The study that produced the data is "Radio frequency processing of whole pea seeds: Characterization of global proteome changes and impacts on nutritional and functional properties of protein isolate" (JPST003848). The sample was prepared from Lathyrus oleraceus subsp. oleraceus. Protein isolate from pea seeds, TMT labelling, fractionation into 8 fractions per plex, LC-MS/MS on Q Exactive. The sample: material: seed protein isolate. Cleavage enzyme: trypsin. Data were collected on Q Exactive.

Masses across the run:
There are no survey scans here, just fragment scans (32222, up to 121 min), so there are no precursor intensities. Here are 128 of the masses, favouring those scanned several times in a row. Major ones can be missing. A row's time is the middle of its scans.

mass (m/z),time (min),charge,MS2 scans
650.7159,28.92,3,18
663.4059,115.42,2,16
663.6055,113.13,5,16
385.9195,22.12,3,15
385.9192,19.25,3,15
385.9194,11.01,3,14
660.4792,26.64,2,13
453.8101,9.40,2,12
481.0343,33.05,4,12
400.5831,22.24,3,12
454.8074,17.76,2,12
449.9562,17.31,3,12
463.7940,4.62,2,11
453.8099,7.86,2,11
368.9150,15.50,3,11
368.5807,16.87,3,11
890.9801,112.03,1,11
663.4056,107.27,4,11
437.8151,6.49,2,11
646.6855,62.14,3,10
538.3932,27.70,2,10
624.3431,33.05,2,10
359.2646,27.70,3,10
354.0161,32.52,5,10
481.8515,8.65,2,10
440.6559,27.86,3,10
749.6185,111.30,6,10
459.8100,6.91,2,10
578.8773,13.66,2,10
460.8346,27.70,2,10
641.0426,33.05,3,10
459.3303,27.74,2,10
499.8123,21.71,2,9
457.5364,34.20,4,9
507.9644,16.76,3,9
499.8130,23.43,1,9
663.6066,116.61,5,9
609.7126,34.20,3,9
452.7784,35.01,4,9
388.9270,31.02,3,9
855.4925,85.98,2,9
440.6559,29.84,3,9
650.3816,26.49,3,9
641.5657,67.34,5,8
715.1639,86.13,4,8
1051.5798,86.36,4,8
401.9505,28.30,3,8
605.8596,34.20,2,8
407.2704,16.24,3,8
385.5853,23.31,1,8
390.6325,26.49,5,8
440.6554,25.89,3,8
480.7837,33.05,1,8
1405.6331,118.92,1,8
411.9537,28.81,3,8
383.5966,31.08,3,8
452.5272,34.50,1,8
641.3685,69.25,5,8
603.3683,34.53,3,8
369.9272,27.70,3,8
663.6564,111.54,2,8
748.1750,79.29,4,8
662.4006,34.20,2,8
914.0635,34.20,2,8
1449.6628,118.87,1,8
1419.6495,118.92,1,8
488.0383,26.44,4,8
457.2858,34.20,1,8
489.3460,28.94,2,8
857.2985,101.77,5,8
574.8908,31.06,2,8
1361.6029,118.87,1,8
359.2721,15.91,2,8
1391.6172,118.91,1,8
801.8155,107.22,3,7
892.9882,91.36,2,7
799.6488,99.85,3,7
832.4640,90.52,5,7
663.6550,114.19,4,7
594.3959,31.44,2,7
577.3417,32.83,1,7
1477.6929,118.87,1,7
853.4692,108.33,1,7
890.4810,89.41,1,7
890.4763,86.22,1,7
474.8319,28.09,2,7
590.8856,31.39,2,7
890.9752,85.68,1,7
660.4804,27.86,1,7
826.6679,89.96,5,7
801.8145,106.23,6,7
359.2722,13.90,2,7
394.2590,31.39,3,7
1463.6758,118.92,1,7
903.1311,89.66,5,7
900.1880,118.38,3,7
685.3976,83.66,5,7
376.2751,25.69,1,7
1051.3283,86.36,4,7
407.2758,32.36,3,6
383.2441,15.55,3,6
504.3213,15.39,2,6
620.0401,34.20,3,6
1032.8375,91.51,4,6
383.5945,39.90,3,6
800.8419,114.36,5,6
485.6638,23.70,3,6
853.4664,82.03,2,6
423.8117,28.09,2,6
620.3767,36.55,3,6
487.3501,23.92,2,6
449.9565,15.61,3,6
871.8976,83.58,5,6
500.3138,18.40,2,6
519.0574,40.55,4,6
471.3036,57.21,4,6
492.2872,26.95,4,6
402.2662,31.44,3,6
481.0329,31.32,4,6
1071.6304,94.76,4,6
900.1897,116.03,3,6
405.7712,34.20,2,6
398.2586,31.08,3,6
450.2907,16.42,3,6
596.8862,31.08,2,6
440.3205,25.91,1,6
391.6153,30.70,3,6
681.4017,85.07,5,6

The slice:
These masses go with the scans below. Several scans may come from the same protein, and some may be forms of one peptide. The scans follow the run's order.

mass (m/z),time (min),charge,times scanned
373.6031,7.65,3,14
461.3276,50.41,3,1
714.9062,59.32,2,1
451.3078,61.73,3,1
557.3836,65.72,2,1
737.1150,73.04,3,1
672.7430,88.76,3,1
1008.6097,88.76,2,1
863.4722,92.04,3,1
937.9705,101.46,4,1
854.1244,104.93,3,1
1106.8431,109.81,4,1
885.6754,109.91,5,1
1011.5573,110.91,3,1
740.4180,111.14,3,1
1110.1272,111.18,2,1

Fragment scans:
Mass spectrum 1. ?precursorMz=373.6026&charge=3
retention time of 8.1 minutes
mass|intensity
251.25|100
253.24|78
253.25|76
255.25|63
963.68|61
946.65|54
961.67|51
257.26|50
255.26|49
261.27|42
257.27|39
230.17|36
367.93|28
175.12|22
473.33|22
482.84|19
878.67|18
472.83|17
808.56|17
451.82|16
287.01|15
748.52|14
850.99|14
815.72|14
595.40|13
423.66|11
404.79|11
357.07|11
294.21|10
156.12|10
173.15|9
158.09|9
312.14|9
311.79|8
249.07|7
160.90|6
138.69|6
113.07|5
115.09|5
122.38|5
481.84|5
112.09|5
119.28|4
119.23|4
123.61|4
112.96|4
Putative IDs: unknown

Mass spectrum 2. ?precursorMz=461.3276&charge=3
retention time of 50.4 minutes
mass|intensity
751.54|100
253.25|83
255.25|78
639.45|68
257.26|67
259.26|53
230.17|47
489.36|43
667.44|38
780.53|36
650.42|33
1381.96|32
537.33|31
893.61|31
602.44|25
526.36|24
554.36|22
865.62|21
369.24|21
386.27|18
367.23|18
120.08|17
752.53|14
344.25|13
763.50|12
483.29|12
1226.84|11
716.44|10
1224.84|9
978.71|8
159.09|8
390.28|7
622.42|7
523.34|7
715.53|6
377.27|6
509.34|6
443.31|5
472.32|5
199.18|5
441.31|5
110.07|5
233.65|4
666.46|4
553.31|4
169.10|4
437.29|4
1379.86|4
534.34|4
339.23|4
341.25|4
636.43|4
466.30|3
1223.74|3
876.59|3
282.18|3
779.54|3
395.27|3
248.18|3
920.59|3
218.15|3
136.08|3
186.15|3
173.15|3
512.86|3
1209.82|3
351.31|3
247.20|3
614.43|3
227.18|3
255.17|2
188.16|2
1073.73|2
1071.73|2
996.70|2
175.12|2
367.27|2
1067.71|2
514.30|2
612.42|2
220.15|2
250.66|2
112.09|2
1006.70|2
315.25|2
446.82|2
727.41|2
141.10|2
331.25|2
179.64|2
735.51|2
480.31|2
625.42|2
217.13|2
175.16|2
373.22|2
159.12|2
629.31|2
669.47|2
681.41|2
Putative IDs:
#1 (+229.16)-RPALILIK(+229.16), 99%
Fragment assignments: {"y2": 489.36, "y3": 602.44, "y4": 715.53, "y7": 996.70, "b1": 386.27, "b3": 554.36, "b4": 667.44, "b5": 780.53, "b6": 893.61, "b7": 1006.70, "b2-NH3": 466.30, "b2-NH3(2+)": 233.65, "b3-NH3": 537.33, "b4-NH3": 650.42, "b5-NH3": 763.50, "b6-NH3": 876.59, "a3": 526.36, "a4": 639.45, "a5": 752.53, "a6": 865.62, "a7": 978.71, "precursor": 1381.96, "int(PAL)": 282.18, "int(PALI)": 395.27, "imm. R-NH3": 112.09, "intact tag": 230.17}

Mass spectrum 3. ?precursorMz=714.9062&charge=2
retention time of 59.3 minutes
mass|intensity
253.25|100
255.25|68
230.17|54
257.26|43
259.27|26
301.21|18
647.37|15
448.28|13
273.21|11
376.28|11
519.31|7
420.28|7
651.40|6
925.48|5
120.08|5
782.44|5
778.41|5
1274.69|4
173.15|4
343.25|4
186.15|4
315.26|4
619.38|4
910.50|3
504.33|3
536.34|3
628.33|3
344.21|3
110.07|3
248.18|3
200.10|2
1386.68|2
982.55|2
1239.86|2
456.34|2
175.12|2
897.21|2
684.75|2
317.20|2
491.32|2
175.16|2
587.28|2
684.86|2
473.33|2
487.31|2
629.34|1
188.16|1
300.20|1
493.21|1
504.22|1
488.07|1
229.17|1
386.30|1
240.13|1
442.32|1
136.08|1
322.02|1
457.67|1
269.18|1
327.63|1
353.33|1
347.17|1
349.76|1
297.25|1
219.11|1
Putative IDs:
#1 (+229.16)-AFAQMFQK(+229.16), 99%
Fragment assignments: {"y1": 376.28, "y2": 504.33, "y3": 651.40, "y4": 782.44, "y5": 910.50, "b1": 301.21, "b2": 448.28, "b3": 519.31, "b4": 647.37, "b5": 778.41, "b6": 925.48, "y2-NH3": 487.31, "a1": 273.21, "a2": 420.28, "a3": 491.32, "a4": 619.38, "int(FAQ)": 347.17, "imm. F": 120.08, "intact tag": 230.17}

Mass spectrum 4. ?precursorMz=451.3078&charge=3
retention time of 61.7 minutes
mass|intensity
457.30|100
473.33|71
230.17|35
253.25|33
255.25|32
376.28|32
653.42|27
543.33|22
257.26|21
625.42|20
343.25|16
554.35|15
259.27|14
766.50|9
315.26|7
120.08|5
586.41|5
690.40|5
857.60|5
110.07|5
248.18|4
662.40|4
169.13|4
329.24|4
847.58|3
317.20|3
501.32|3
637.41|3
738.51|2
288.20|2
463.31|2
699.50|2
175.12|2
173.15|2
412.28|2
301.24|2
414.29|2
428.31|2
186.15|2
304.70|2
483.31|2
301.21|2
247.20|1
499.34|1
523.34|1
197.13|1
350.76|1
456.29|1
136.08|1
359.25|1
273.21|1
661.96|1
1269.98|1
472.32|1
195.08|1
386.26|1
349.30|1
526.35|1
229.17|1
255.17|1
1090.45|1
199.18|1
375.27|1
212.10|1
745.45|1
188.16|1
Putative IDs:
#1 (+229.16)-GLPVGLLPK(+229.16), 85%
#2 anything else, 15%
Fragment assignments: {"y1": 376.28, "y2": 473.33, "y3": 586.41, "y4": 699.50, "b5": 653.42, "b6": 766.50, "y1-NH3": 359.25, "a5": 625.42, "a6": 738.51, "intact tag": 230.17}

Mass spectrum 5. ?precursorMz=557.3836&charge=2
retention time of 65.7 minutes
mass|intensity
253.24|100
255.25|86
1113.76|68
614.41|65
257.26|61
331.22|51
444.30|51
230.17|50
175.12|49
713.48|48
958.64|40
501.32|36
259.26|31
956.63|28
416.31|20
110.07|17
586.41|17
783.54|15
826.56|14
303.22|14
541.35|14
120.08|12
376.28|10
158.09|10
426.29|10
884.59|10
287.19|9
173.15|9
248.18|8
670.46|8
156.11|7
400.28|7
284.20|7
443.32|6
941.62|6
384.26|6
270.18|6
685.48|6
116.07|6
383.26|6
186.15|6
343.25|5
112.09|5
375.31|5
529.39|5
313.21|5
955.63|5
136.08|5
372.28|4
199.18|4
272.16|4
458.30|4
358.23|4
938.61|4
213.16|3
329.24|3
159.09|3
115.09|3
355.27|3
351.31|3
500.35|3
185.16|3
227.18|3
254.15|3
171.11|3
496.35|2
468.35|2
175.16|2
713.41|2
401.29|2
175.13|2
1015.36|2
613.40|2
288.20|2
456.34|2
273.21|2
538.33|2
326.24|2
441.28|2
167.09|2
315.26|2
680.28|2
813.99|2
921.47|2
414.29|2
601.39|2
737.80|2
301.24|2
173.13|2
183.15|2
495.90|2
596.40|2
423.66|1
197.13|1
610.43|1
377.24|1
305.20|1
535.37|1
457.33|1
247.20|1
Putative IDs:
#1 (+229.16)-TLGLVLLR, 99%
Fragment assignments: {"y1": 175.12, "y2": 288.20, "y3": 401.29, "y4": 500.35, "y6": 670.46, "y7": 783.54, "b1": 331.22, "b2": 444.30, "b3": 501.32, "b4": 614.41, "b5": 713.48, "b6": 826.56, "y1-NH3": 158.09, "y3-NH3": 384.26, "b2-H2O": 426.29, "a1": 303.22, "a2": 416.31, "a4": 586.41, "a5": 685.48, "precursor": 1113.76, "int(GLV)": 270.18, "int(LGL)": 284.20, "int(LVL)": 326.24, "int(LGLV)": 383.26, "imm. R-NH3": 112.09, "intact tag": 230.17}

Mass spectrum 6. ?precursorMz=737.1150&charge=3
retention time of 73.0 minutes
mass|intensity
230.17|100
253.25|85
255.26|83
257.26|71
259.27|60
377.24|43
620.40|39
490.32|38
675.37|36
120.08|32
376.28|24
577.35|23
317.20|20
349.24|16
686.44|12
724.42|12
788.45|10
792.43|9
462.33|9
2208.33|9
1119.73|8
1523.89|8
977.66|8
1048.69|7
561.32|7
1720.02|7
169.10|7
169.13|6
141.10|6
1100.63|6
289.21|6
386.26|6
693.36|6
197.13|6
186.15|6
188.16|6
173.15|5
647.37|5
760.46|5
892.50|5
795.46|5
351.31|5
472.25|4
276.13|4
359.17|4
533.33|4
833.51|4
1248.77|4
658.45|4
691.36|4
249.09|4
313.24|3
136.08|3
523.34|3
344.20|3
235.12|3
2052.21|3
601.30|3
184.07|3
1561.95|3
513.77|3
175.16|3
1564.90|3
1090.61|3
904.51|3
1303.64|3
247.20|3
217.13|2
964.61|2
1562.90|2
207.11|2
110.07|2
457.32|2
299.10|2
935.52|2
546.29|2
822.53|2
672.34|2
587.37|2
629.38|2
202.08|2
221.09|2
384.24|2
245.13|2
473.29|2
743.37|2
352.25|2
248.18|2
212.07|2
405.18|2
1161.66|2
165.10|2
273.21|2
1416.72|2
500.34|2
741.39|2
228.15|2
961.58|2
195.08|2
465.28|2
Putative IDs:
#1 (+229.16)-FLPVFQEAAK(+229.16)PFK(+229.16), 99%
Fragment assignments: {"y1": 376.28, "y2": 523.34, "y3": 620.40, "y4": 977.66, "y5": 1048.69, "y6": 1119.73, "y7": 1248.77, "y9": 1523.89, "y11": 1720.02, "b1": 377.24, "b2": 490.32, "b3": 587.37, "b4": 686.44, "b5": 833.51, "b7": 1090.61, "b8": 1161.66, "a1": 349.24, "a2": 462.33, "a4": 658.45, "int(PVF)": 344.20, "int(FQE)": 405.18, "int(PVFQ)": 472.25, "int(AAK(+229.16))": 500.34, "int(PVFQE)": 601.30, "int(EAAK(+229.16))": 629.38, "imm. F": 120.08, "intact tag": 230.17}

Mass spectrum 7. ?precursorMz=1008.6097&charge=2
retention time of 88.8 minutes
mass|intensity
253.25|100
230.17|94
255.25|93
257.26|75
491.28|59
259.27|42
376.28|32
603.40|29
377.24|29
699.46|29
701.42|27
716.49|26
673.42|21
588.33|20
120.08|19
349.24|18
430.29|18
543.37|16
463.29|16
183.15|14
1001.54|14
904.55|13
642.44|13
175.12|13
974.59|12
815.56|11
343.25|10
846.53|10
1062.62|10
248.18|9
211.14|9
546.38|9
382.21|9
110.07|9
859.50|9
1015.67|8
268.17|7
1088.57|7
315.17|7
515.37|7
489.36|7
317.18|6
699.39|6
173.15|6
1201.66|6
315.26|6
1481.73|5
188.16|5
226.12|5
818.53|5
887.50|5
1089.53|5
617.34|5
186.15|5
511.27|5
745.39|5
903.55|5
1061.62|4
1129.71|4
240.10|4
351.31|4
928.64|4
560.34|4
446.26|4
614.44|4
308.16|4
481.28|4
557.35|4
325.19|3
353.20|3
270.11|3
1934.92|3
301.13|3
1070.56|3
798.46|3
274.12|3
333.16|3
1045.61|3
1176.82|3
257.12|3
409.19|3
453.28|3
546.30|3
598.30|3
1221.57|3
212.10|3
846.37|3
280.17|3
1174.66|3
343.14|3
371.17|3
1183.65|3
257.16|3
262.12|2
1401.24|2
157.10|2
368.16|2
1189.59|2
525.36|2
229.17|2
Putative IDs:
#1 (+229.16)-FNPLWNSLVLGGIK(+229.16), 99%
Fragment assignments: {"y1": 376.28, "y2": 489.36, "y3": 546.38, "y4": 603.40, "y5": 716.49, "y6": 815.56, "y7": 928.64, "y8": 1015.67, "y9": 1129.71, "b1": 377.24, "b2": 491.28, "b3": 588.33, "b4": 701.42, "b5": 887.50, "b6": 1001.54, "b7": 1088.57, "b8": 1201.66, "y5-NH3": 699.46, "b7-H2O": 1070.56, "b8-H2O": 1183.65, "a1": 349.24, "a2": 463.29, "a3": 560.34, "a4": 673.42, "a5": 859.50, "int(NSL)": 315.17, "int(NPL)": 325.19, "int(NPLW)": 511.27, "int(PLWNS)": 598.30, "imm. F": 120.08, "intact tag": 230.17}
Apparently also in the isolation window: (+229.16)-LSLVGFGASPLGNVFGSVSEQQANASVR (3+, m/z 1007.54): y1 175.12, b2 430.29, b3 543.37, y5 546.30, y6 617.34, b4 642.44, y7 745.39, b6 846.53, b7 903.55, b8 974.59, b9 1061.62, y10 1089.53

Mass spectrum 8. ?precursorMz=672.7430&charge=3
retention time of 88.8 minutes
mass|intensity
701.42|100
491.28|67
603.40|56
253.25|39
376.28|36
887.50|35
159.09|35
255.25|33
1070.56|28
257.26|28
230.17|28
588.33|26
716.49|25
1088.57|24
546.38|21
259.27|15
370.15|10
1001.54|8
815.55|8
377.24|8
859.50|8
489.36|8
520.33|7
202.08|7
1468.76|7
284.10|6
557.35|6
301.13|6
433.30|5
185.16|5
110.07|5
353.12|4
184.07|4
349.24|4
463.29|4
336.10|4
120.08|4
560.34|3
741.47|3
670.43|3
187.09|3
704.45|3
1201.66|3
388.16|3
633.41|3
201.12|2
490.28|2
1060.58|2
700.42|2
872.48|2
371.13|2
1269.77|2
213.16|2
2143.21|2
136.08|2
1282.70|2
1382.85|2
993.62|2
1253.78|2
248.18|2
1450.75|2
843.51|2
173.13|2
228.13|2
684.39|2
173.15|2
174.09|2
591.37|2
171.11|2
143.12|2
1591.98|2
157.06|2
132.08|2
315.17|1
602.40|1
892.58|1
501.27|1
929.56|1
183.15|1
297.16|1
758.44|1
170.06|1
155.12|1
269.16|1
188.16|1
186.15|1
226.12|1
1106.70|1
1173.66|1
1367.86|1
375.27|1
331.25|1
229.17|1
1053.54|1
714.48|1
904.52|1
The same neutral mass as scan 7, in a different charge state and at about the same time. Recurring here: scan 7's b7, b8, y1, y2, y3, y4, y5 and y6.
Putative IDs:
#1 (+229.16)-FNPLWNSLVLGGIK(+229.16), 99%
Fragment assignments: {"y1": 376.28, "y2": 489.36, "y3": 546.38, "y4": 603.40, "y5": 716.49, "y6": 815.55, "b1": 377.24, "b2": 491.28, "b3": 588.33, "b4": 701.42, "b5": 887.50, "b6": 1001.54, "b7": 1088.57, "b8": 1201.66, "b4-NH3": 684.39, "b7-H2O": 1070.56, "a1": 349.24, "a2": 463.29, "a3": 560.34, "a5": 859.50, "a7": 1060.58, "a8": 1173.66, "int(LG-CO)": 143.12, "int(LG)": 171.11, "int(SL-CO)": 173.13, "int(NS-CO)": 174.09, "int(NS-H2O)": 184.07, "int(LV-CO)": 185.16, "int(SL)": 201.12, "int(NS)": 202.08, "int(LV)": 213.16, "int(LGG)": 228.13, "int(NSL-H2O)": 297.16, "int(WN)": 301.13, "int(NSL)": 315.17, "int(WNS-H2O)": 370.15, "int(WNS)": 388.16, "imm. F": 120.08, "imm. W": 159.09, "intact tag": 230.17}

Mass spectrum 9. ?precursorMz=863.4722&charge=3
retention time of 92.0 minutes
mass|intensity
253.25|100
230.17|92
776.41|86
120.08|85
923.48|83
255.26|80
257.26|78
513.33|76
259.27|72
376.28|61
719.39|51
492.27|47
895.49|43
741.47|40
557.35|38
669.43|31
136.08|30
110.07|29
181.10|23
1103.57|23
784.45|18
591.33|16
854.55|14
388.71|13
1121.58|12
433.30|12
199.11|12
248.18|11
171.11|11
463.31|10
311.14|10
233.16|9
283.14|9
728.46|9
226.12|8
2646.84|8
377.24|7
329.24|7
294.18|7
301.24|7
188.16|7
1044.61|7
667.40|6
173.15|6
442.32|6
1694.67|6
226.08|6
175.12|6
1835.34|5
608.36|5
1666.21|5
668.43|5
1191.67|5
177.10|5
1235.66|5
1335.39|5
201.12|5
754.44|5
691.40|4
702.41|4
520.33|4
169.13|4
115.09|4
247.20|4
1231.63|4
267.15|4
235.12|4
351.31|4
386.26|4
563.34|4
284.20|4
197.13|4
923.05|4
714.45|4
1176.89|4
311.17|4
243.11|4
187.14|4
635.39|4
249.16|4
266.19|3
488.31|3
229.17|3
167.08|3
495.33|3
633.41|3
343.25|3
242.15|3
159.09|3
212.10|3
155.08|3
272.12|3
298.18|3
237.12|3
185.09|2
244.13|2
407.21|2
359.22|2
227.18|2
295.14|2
Putative IDs:
#1 (+229.16)-FDVQGFPTIYFFIDGVHK(+229.16), 99%
Fragment assignments: {"y1": 376.28, "y2": 513.33, "y4": 669.43, "y5": 784.45, "y7": 1044.61, "y8": 1191.67, "b1": 377.24, "b2": 492.27, "b3": 591.33, "b4": 719.39, "b5": 776.41, "b6": 923.48, "b8": 1121.58, "y2-H2O": 495.33, "b8-H2O": 1103.57, "a3": 563.34, "a4": 691.40, "a6": 895.49, "int(PT-CO)": 171.11, "int(PT-H2O)": 181.10, "int(PT)": 199.11, "int(FF-CO)": 267.15, "int(DGV)": 272.12, "int(YF-CO)": 283.14, "int(FF)": 295.14, "int(YF)": 311.14, "imm. H": 110.07, "imm. F": 120.08, "imm. Y": 136.08, "intact tag": 230.17}

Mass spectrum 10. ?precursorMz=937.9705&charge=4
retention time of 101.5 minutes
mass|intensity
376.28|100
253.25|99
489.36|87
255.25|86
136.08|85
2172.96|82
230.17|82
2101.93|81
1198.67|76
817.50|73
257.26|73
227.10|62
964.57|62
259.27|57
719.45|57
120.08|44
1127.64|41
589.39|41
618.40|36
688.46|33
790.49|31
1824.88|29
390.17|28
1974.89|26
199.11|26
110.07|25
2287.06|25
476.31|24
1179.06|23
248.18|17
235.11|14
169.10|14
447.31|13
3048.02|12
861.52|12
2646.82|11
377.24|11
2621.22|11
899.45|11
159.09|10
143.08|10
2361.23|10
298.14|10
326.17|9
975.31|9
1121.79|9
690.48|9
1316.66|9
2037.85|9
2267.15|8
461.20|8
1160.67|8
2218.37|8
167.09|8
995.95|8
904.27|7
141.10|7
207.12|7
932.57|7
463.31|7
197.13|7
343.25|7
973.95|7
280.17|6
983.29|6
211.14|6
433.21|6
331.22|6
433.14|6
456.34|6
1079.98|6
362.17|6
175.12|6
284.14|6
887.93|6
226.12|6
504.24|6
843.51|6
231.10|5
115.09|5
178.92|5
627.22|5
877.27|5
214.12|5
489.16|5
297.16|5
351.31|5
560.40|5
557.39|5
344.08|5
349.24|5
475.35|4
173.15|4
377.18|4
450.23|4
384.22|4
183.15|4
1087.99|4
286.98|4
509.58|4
Putative IDs:
#1 [+229.1629]-FVLVEFYAPWC[+45.9877]GHC[+45.9877]QALAPEYAAAATELK[+229.1629], 90%
Fragment assignments: {"y1": 376.28, "y2": 489.36, "y3": 618.40, "y4": 719.45, "y5": 790.49, "y6": 861.52, "y7": 932.57, "b1": 377.24, "b2": 476.31, "b3": 589.39, "b4": 688.46, "b5": 817.50, "b6": 964.57, "b7": 1127.64, "b8": 1198.67, "b13": 1824.88, "b15": 2101.93, "b16": 2172.96, "b18(2+)": 1179.06, "y6-H2O": 843.51, "a1": 349.24, "int(AA-CO)": 115.09, "int(AP-CO)": 141.10, "int(AA)": 143.08, "int(AP)": 169.10, "int(PE-CO)": 199.11, "int(AAA)": 214.12, "int(PE)": 227.10, "int(TE)": 231.10, "int(PW)": 284.14, "int(APE)": 298.14, "int(C[+45.9877]GH)": 344.08, "int(YAAA)": 377.18, "int(QALA)": 384.22, "int(PEY)": 390.17, "int(PWC[+45.9877])": 433.14, "int(APEY)": 461.20, "int(PWC[+45.9877]GH)": 627.22, "imm. H": 110.07, "imm. F": 120.08, "imm. Y": 136.08, "imm. W": 159.09, "intact tag": 230.17}

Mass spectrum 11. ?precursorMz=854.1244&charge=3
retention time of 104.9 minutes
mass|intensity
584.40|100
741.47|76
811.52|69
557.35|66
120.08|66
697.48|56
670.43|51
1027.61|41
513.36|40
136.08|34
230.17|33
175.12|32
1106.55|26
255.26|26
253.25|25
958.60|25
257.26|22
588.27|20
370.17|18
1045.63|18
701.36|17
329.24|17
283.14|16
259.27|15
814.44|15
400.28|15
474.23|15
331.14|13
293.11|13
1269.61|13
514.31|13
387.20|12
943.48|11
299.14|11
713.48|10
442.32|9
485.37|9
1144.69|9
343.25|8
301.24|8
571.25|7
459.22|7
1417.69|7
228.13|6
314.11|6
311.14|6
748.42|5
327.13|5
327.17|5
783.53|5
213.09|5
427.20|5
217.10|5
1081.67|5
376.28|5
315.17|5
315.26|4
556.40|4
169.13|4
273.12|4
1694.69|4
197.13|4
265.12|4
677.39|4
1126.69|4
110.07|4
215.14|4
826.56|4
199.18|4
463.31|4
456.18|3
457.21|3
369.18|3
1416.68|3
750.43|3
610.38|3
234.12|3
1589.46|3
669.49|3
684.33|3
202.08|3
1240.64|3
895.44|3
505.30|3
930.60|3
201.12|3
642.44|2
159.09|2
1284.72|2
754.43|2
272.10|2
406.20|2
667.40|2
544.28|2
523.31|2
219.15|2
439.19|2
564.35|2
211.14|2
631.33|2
Putative IDs:
#1 (+229.16)-LGLALNFSVFYYEILNSPDR, 99%
Fragment assignments: {"y1": 175.12, "y3": 387.20, "y4": 474.23, "y5": 588.27, "y6": 701.36, "y7": 814.44, "y8": 943.48, "y9": 1106.55, "y10": 1269.61, "y11": 1416.68, "b1": 343.25, "b2": 400.28, "b3": 513.36, "b4": 584.40, "b5": 697.48, "b6": 811.52, "b7": 958.60, "b8": 1045.63, "b9": 1144.69, "y2-NH3": 273.12, "y3-NH3": 370.17, "y4-NH3": 457.21, "y5-NH3": 571.25, "y6-NH3": 684.33, "b8-H2O": 1027.61, "b9-H2O": 1126.69, "a1": 315.26, "a3": 485.37, "a4": 556.40, "a5": 669.49, "a6": 783.53, "a7": 930.60, "int(NS)": 202.08, "int(PD)": 213.09, "int(LN)": 228.13, "int(YE-CO)": 265.12, "int(FY-CO)": 283.14, "int(YE)": 293.11, "int(YY-CO)": 299.14, "int(FY)": 311.14, "int(LNS)": 315.17, "int(YY)": 327.13, "int(YEI)": 406.20, "int(YYE)": 456.18, "imm. F": 120.08, "imm. Y": 136.08, "intact tag": 230.17}

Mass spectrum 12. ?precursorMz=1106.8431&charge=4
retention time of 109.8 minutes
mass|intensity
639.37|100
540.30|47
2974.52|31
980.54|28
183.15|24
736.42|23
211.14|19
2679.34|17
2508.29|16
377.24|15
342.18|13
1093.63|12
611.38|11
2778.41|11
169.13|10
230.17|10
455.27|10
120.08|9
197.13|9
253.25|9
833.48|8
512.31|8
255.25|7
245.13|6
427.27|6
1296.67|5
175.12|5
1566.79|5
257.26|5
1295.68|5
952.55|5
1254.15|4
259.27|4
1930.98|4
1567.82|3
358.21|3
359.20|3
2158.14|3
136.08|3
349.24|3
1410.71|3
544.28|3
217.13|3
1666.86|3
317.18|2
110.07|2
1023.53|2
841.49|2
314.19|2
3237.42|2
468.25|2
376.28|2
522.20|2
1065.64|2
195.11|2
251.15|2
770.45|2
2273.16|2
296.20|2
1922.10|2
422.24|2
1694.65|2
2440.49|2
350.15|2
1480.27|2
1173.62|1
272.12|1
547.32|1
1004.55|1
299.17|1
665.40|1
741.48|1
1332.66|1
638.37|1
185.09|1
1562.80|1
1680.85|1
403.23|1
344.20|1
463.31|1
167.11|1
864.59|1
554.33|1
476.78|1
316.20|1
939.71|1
Putative IDs:
#1 (+229.16)-FYVPPFLPIFPVVGDYWILHLDRDYQYALIGQPSR, 99%
Fragment assignments: {"y1": 175.12, "y3": 359.20, "y5": 544.28, "y7": 770.45, "y8": 841.49, "y9": 1004.55, "y11": 1295.68, "y12": 1410.71, "y13": 1566.79, "y18": 2158.14, "y20(2+)": 1254.15, "y22": 2679.34, "y23": 2778.41, "y25": 2974.52, "b1": 377.24, "b2": 540.30, "b3": 639.37, "b4": 736.42, "b5": 833.48, "b6": 980.54, "b7": 1093.63, "y3-NH3": 342.18, "a1": 349.24, "a2": 512.31, "a3": 611.38, "a6": 952.55, "a7": 1065.64, "int(VP-CO)": 169.13, "int(LP-CO)": 183.15, "int(PS)": 185.09, "int(PP)": 195.11, "int(VP)": 197.13, "int(LP)": 211.14, "int(PF-CO)": 217.13, "int(PF)": 245.13, "int(LH)": 251.15, "int(VGD)": 272.12, "int(PVV)": 296.20, "int(IGQ)": 299.17, "int(FPV)": 344.20, "int(YW)": 350.15, "int(PFL)": 358.21, "int(PPFL)": 455.27, "int(PVVGD)": 468.25, "int(GDYW)": 522.20, "int(PIFPV)": 554.33, "int(PPFLPI)": 665.40, "imm. H": 110.07, "imm. F": 120.08, "imm. Y": 136.08, "intact tag": 230.17}

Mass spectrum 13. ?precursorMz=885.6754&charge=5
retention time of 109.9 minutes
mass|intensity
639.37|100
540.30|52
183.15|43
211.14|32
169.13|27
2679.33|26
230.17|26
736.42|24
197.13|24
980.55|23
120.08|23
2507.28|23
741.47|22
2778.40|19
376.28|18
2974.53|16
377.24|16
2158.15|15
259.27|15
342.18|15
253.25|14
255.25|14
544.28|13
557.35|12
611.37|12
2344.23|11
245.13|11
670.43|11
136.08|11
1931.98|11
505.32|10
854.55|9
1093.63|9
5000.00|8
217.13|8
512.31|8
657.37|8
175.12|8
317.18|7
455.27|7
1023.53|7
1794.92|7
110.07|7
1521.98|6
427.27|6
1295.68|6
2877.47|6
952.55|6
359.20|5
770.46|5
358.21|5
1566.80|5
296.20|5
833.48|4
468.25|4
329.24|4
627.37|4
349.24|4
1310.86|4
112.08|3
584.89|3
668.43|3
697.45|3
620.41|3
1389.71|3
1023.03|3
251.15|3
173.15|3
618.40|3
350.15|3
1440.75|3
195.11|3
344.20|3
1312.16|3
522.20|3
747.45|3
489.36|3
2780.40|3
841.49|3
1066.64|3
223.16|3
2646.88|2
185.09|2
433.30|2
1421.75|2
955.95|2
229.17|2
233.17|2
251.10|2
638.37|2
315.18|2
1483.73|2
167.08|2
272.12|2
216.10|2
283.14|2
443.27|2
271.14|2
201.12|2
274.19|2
Same neutral mass as scan 12, at another charge and at about the same time. The peaks in common include that scan's y7, y8, y11, y13, y18, y22, y23 and y25.
Putative IDs:
#1 (+229.16)-FYVPPFLPIFPVVGDYWILHLDRDYQYALIGQPSR, 99%
Fragment assignments: {"y1": 175.12, "y3": 359.20, "y5": 544.28, "y6": 657.37, "y7": 770.46, "y8": 841.49, "y11": 1295.68, "y13": 1566.80, "y15": 1794.92, "y16": 1931.98, "y17(2+)": 1023.03, "y18": 2158.15, "y19": 2344.23, "y20": 2507.28, "y22": 2679.33, "y23": 2778.40, "y23(2+)": 1389.71, "y24": 2877.47, "y25": 2974.53, "b1": 377.24, "b2": 540.30, "b3": 639.37, "b4": 736.42, "b5": 833.48, "b6": 980.55, "b7": 1093.63, "y3-NH3": 342.18, "a1": 349.24, "a2": 512.31, "a3": 611.37, "a6": 952.55, "int(PS-H2O)": 167.08, "int(VP-CO)": 169.13, "int(LP-CO)": 183.15, "int(PS)": 185.09, "int(PP)": 195.11, "int(VP)": 197.13, "int(LP)": 211.14, "int(PF-CO)": 217.13, "int(LH-CO)": 223.16, "int(PF)": 245.13, "int(LH)": 251.15, "int(VGD)": 272.12, "int(GQP)": 283.14, "int(PVV)": 296.20, "int(FPV)": 344.20, "int(YW)": 350.15, "int(PFL)": 358.21, "int(FPVV)": 443.27, "int(PPFL)": 455.27, "int(PVVGD)": 468.25, "int(GDYW)": 522.20, "imm. H": 110.07, "imm. F": 120.08, "imm. Y": 136.08, "intact tag": 230.17, "y17(2+) iso1": 1023.53}

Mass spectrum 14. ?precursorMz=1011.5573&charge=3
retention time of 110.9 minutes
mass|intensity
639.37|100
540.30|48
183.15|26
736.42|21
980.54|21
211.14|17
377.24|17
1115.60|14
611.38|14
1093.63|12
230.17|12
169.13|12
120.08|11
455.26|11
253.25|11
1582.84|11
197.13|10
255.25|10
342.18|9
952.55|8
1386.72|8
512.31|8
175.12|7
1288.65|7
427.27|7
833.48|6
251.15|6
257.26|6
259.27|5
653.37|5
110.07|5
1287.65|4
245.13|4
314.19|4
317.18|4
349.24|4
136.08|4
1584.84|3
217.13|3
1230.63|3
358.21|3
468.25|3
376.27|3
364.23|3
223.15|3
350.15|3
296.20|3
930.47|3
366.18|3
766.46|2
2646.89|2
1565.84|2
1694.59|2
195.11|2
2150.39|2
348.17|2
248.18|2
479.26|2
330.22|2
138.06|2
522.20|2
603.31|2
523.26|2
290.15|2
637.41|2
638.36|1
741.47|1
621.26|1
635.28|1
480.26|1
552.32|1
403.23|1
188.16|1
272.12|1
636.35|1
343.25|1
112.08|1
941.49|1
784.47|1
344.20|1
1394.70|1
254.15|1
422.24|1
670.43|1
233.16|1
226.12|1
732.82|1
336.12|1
Against scan 13, the neutral mass is about 1391.69 Da lighter. Shared peaks include scan 13's b1, b2, b3, b4, b5, b6, b7 and y1. Shifted by that mass: scan 13's y15 to 403.23 (y3 here), y18 to 766.46 (y6 here), y20 to 1115.60 (y8 here), y22 to 1287.65 (y10 here), y23 to 1386.72 (y11 here).
Putative IDs:
#1 (+229.16)-FYVPPFLPIFPVVGDYWILHLDR, 99%
Fragment assignments: {"y1": 175.12, "y2": 290.15, "y3": 403.23, "y5": 653.37, "y6": 766.46, "y8": 1115.60, "y9": 1230.63, "y10": 1287.65, "y11": 1386.72, "y13": 1582.84, "b1": 377.24, "b2": 540.30, "b3": 639.37, "b4": 736.42, "b5": 833.48, "b6": 980.54, "b7": 1093.63, "y4-NH3": 523.26, "y5-NH3": 636.35, "a1": 349.24, "a2": 512.31, "a3": 611.38, "a6": 952.55, "int(VP-CO)": 169.13, "int(LP-CO)": 183.15, "int(PP)": 195.11, "int(VP)": 197.13, "int(LP)": 211.14, "int(PF-CO)": 217.13, "int(LH-CO)": 223.15, "int(PF)": 245.13, "int(LH)": 251.15, "int(VGD)": 272.12, "int(PVV)": 296.20, "int(GDY)": 336.12, "int(PPF)": 342.18, "int(FPV)": 344.20, "int(YW)": 350.15, "int(PFL)": 358.21, "int(ILH)": 364.23, "int(HLD)": 366.18, "int(PPFL)": 455.26, "int(PVVGD)": 468.25, "int(LHLD)": 479.26, "int(GDYW)": 522.20, "int(PPFLP)": 552.32, "imm. H": 110.07, "imm. F": 120.08, "imm. Y": 136.08, "intact tag": 230.17}

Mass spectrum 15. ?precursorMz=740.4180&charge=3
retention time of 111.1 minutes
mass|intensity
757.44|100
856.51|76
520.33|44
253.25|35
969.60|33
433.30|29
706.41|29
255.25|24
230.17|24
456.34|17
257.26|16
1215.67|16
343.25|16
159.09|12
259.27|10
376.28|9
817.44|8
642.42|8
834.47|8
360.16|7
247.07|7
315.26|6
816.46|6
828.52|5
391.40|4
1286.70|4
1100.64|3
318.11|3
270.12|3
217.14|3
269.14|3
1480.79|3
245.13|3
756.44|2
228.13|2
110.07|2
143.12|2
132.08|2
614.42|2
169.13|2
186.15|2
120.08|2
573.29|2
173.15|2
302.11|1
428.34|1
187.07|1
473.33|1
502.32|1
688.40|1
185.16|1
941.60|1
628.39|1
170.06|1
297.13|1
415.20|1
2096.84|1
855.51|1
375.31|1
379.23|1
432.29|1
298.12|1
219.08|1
Putative IDs:
#1 (+229.16)-ILWDVLMDAVQWSGK(+229.16), 99%
Fragment assignments: {"y1": 376.28, "y2": 433.30, "y3": 520.33, "y4": 706.41, "y5": 834.47, "b1": 343.25, "b2": 456.34, "b3": 642.42, "b4": 757.44, "b5": 856.51, "b6": 969.60, "b7": 1100.64, "b8": 1215.67, "b9": 1286.70, "y3-H2O": 502.32, "y4-H2O": 688.40, "y5-H2O": 816.46, "y5-NH3": 817.44, "a1": 315.26, "a2": 428.34, "a3": 614.42, "a5": 828.52, "a6": 941.60, "int(DA)": 187.07, "int(LM-CO)": 217.14, "int(MD-CO)": 219.08, "int(VQ)": 228.13, "int(LM)": 245.13, "int(MD)": 247.07, "int(WD)": 302.11, "int(MDA)": 318.11, "int(LMD)": 360.16, "int(LWD)": 415.20, "imm. W": 159.09, "intact tag": 230.17}

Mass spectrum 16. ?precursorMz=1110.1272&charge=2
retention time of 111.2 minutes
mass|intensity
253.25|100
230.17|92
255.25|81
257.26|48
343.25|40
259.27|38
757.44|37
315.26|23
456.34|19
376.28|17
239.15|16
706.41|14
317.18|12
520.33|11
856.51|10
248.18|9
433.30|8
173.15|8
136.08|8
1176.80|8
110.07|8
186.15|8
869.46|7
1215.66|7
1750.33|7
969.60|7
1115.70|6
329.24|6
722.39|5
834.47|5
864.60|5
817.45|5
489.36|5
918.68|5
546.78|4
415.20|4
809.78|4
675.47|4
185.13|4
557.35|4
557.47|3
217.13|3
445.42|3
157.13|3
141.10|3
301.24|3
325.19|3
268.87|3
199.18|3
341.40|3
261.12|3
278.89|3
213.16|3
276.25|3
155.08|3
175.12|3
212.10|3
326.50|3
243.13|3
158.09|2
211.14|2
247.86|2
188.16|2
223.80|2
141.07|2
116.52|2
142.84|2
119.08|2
Same neutral mass as scan 15, at another charge and at about the same time. Shared peaks include that scan's b5, b6, b8, y1, y2, y3, y4 and y5.
Putative IDs:
#1 (+229.16)-ILWDVLMDAVQWSGK(+229.16), 90%
Fragment assignments: {"y1": 376.28, "y2": 433.30, "y3": 520.33, "y4": 706.41, "y5": 834.47, "b1": 343.25, "b2": 456.34, "b4": 757.44, "b5": 856.51, "b6": 969.60, "b8": 1215.66, "y5-NH3": 817.45, "a1": 315.26, "int(LWD)": 415.20, "intact tag": 230.17}

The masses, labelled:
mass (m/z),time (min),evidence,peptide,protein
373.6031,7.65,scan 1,unknown,-
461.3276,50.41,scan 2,(+229.16)-RPALILIK(+229.16),Protein disulfide-isomerase (A0A9D4X3V5)
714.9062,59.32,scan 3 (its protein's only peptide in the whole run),(+229.16)-AFAQMFQK(+229.16),Secondary alcohol dehydrogenase (SADH2) (A0A9D5B2S5) (rests on one peptide)
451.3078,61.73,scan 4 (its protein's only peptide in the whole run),(+229.16)-GLPVGLLPK(+229.16),Uncharacterized protein (A0A9D4Y030) (rests on one peptide)
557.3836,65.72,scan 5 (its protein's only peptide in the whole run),(+229.16)-TLGLVLLR,Small nuclear ribonucleoprotein-associated protein (A0A9D5B7A1) (rests on one peptide)
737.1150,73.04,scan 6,(+229.16)-FLPVFQEAAK(+229.16)PFK(+229.16),Protein disulfide-isomerase (A0A9D4X3V5)
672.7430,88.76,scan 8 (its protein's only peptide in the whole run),(+229.16)-FNPLWNSLVLGGIK(+229.16),Proteasome subunit beta (A0A9D4YML7) (rests on one peptide)
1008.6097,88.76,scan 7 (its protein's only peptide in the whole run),(+229.16)-FNPLWNSLVLGGIK(+229.16),Proteasome subunit beta (A0A9D4YML7) (rests on one peptide)
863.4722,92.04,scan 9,(+229.16)-FDVQGFPTIYFFIDGVHK(+229.16),Protein disulfide-isomerase (A0A9D4X3V5)
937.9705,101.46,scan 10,[+229.1629]-FVLVEFYAPWC[+45.9877]GHC[+45.9877]QALAPEYAAAATELK[+229.1629],Protein disulfide-isomerase (A0A9D4X3V5)
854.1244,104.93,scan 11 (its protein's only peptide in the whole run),(+229.16)-LGLALNFSVFYYEILNSPDR,14-3-3-like protein (P46266) (rests on one peptide)
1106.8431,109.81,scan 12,(+229.16)-FYVPPFLPIFPVVGDYWILHLDRDYQYALIGQPSR,Lipocalin/cytosolic fatty-acid binding domain-containing protein (A0A9D4X6I8)
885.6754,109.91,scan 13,(+229.16)-FYVPPFLPIFPVVGDYWILHLDRDYQYALIGQPSR,Lipocalin/cytosolic fatty-acid binding domain-containing protein (A0A9D4X6I8)
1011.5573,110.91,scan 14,(+229.16)-FYVPPFLPIFPVVGDYWILHLDR,Lipocalin/cytosolic fatty-acid binding domain-containing protein (A0A9D4X6I8)
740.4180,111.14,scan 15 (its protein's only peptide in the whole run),(+229.16)-ILWDVLMDAVQWSGK(+229.16),W2 domain-containing protein (A0A9D4XVS8) (rests on one peptide)
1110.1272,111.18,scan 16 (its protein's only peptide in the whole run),(+229.16)-ILWDVLMDAVQWSGK(+229.16),W2 domain-containing protein (A0A9D4XVS8) (rests on one peptide)

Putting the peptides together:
- Scans 2, 6, 9 and 10: 4 peptides of Protein disulfide-isomerase (KIW84_057702, A0A9D4X3V5). These scans cover residues 98-126, 147-164, 254-261 and 323-335 of its 568 residues.
- Scans 12, 13 and 14: 2 peptides of Lipocalin/cytosolic fatty-acid binding domain-containing protein (KIW84_040233, A0A9D4X6I8). These scans cover residues 86-120 of its 184 residues.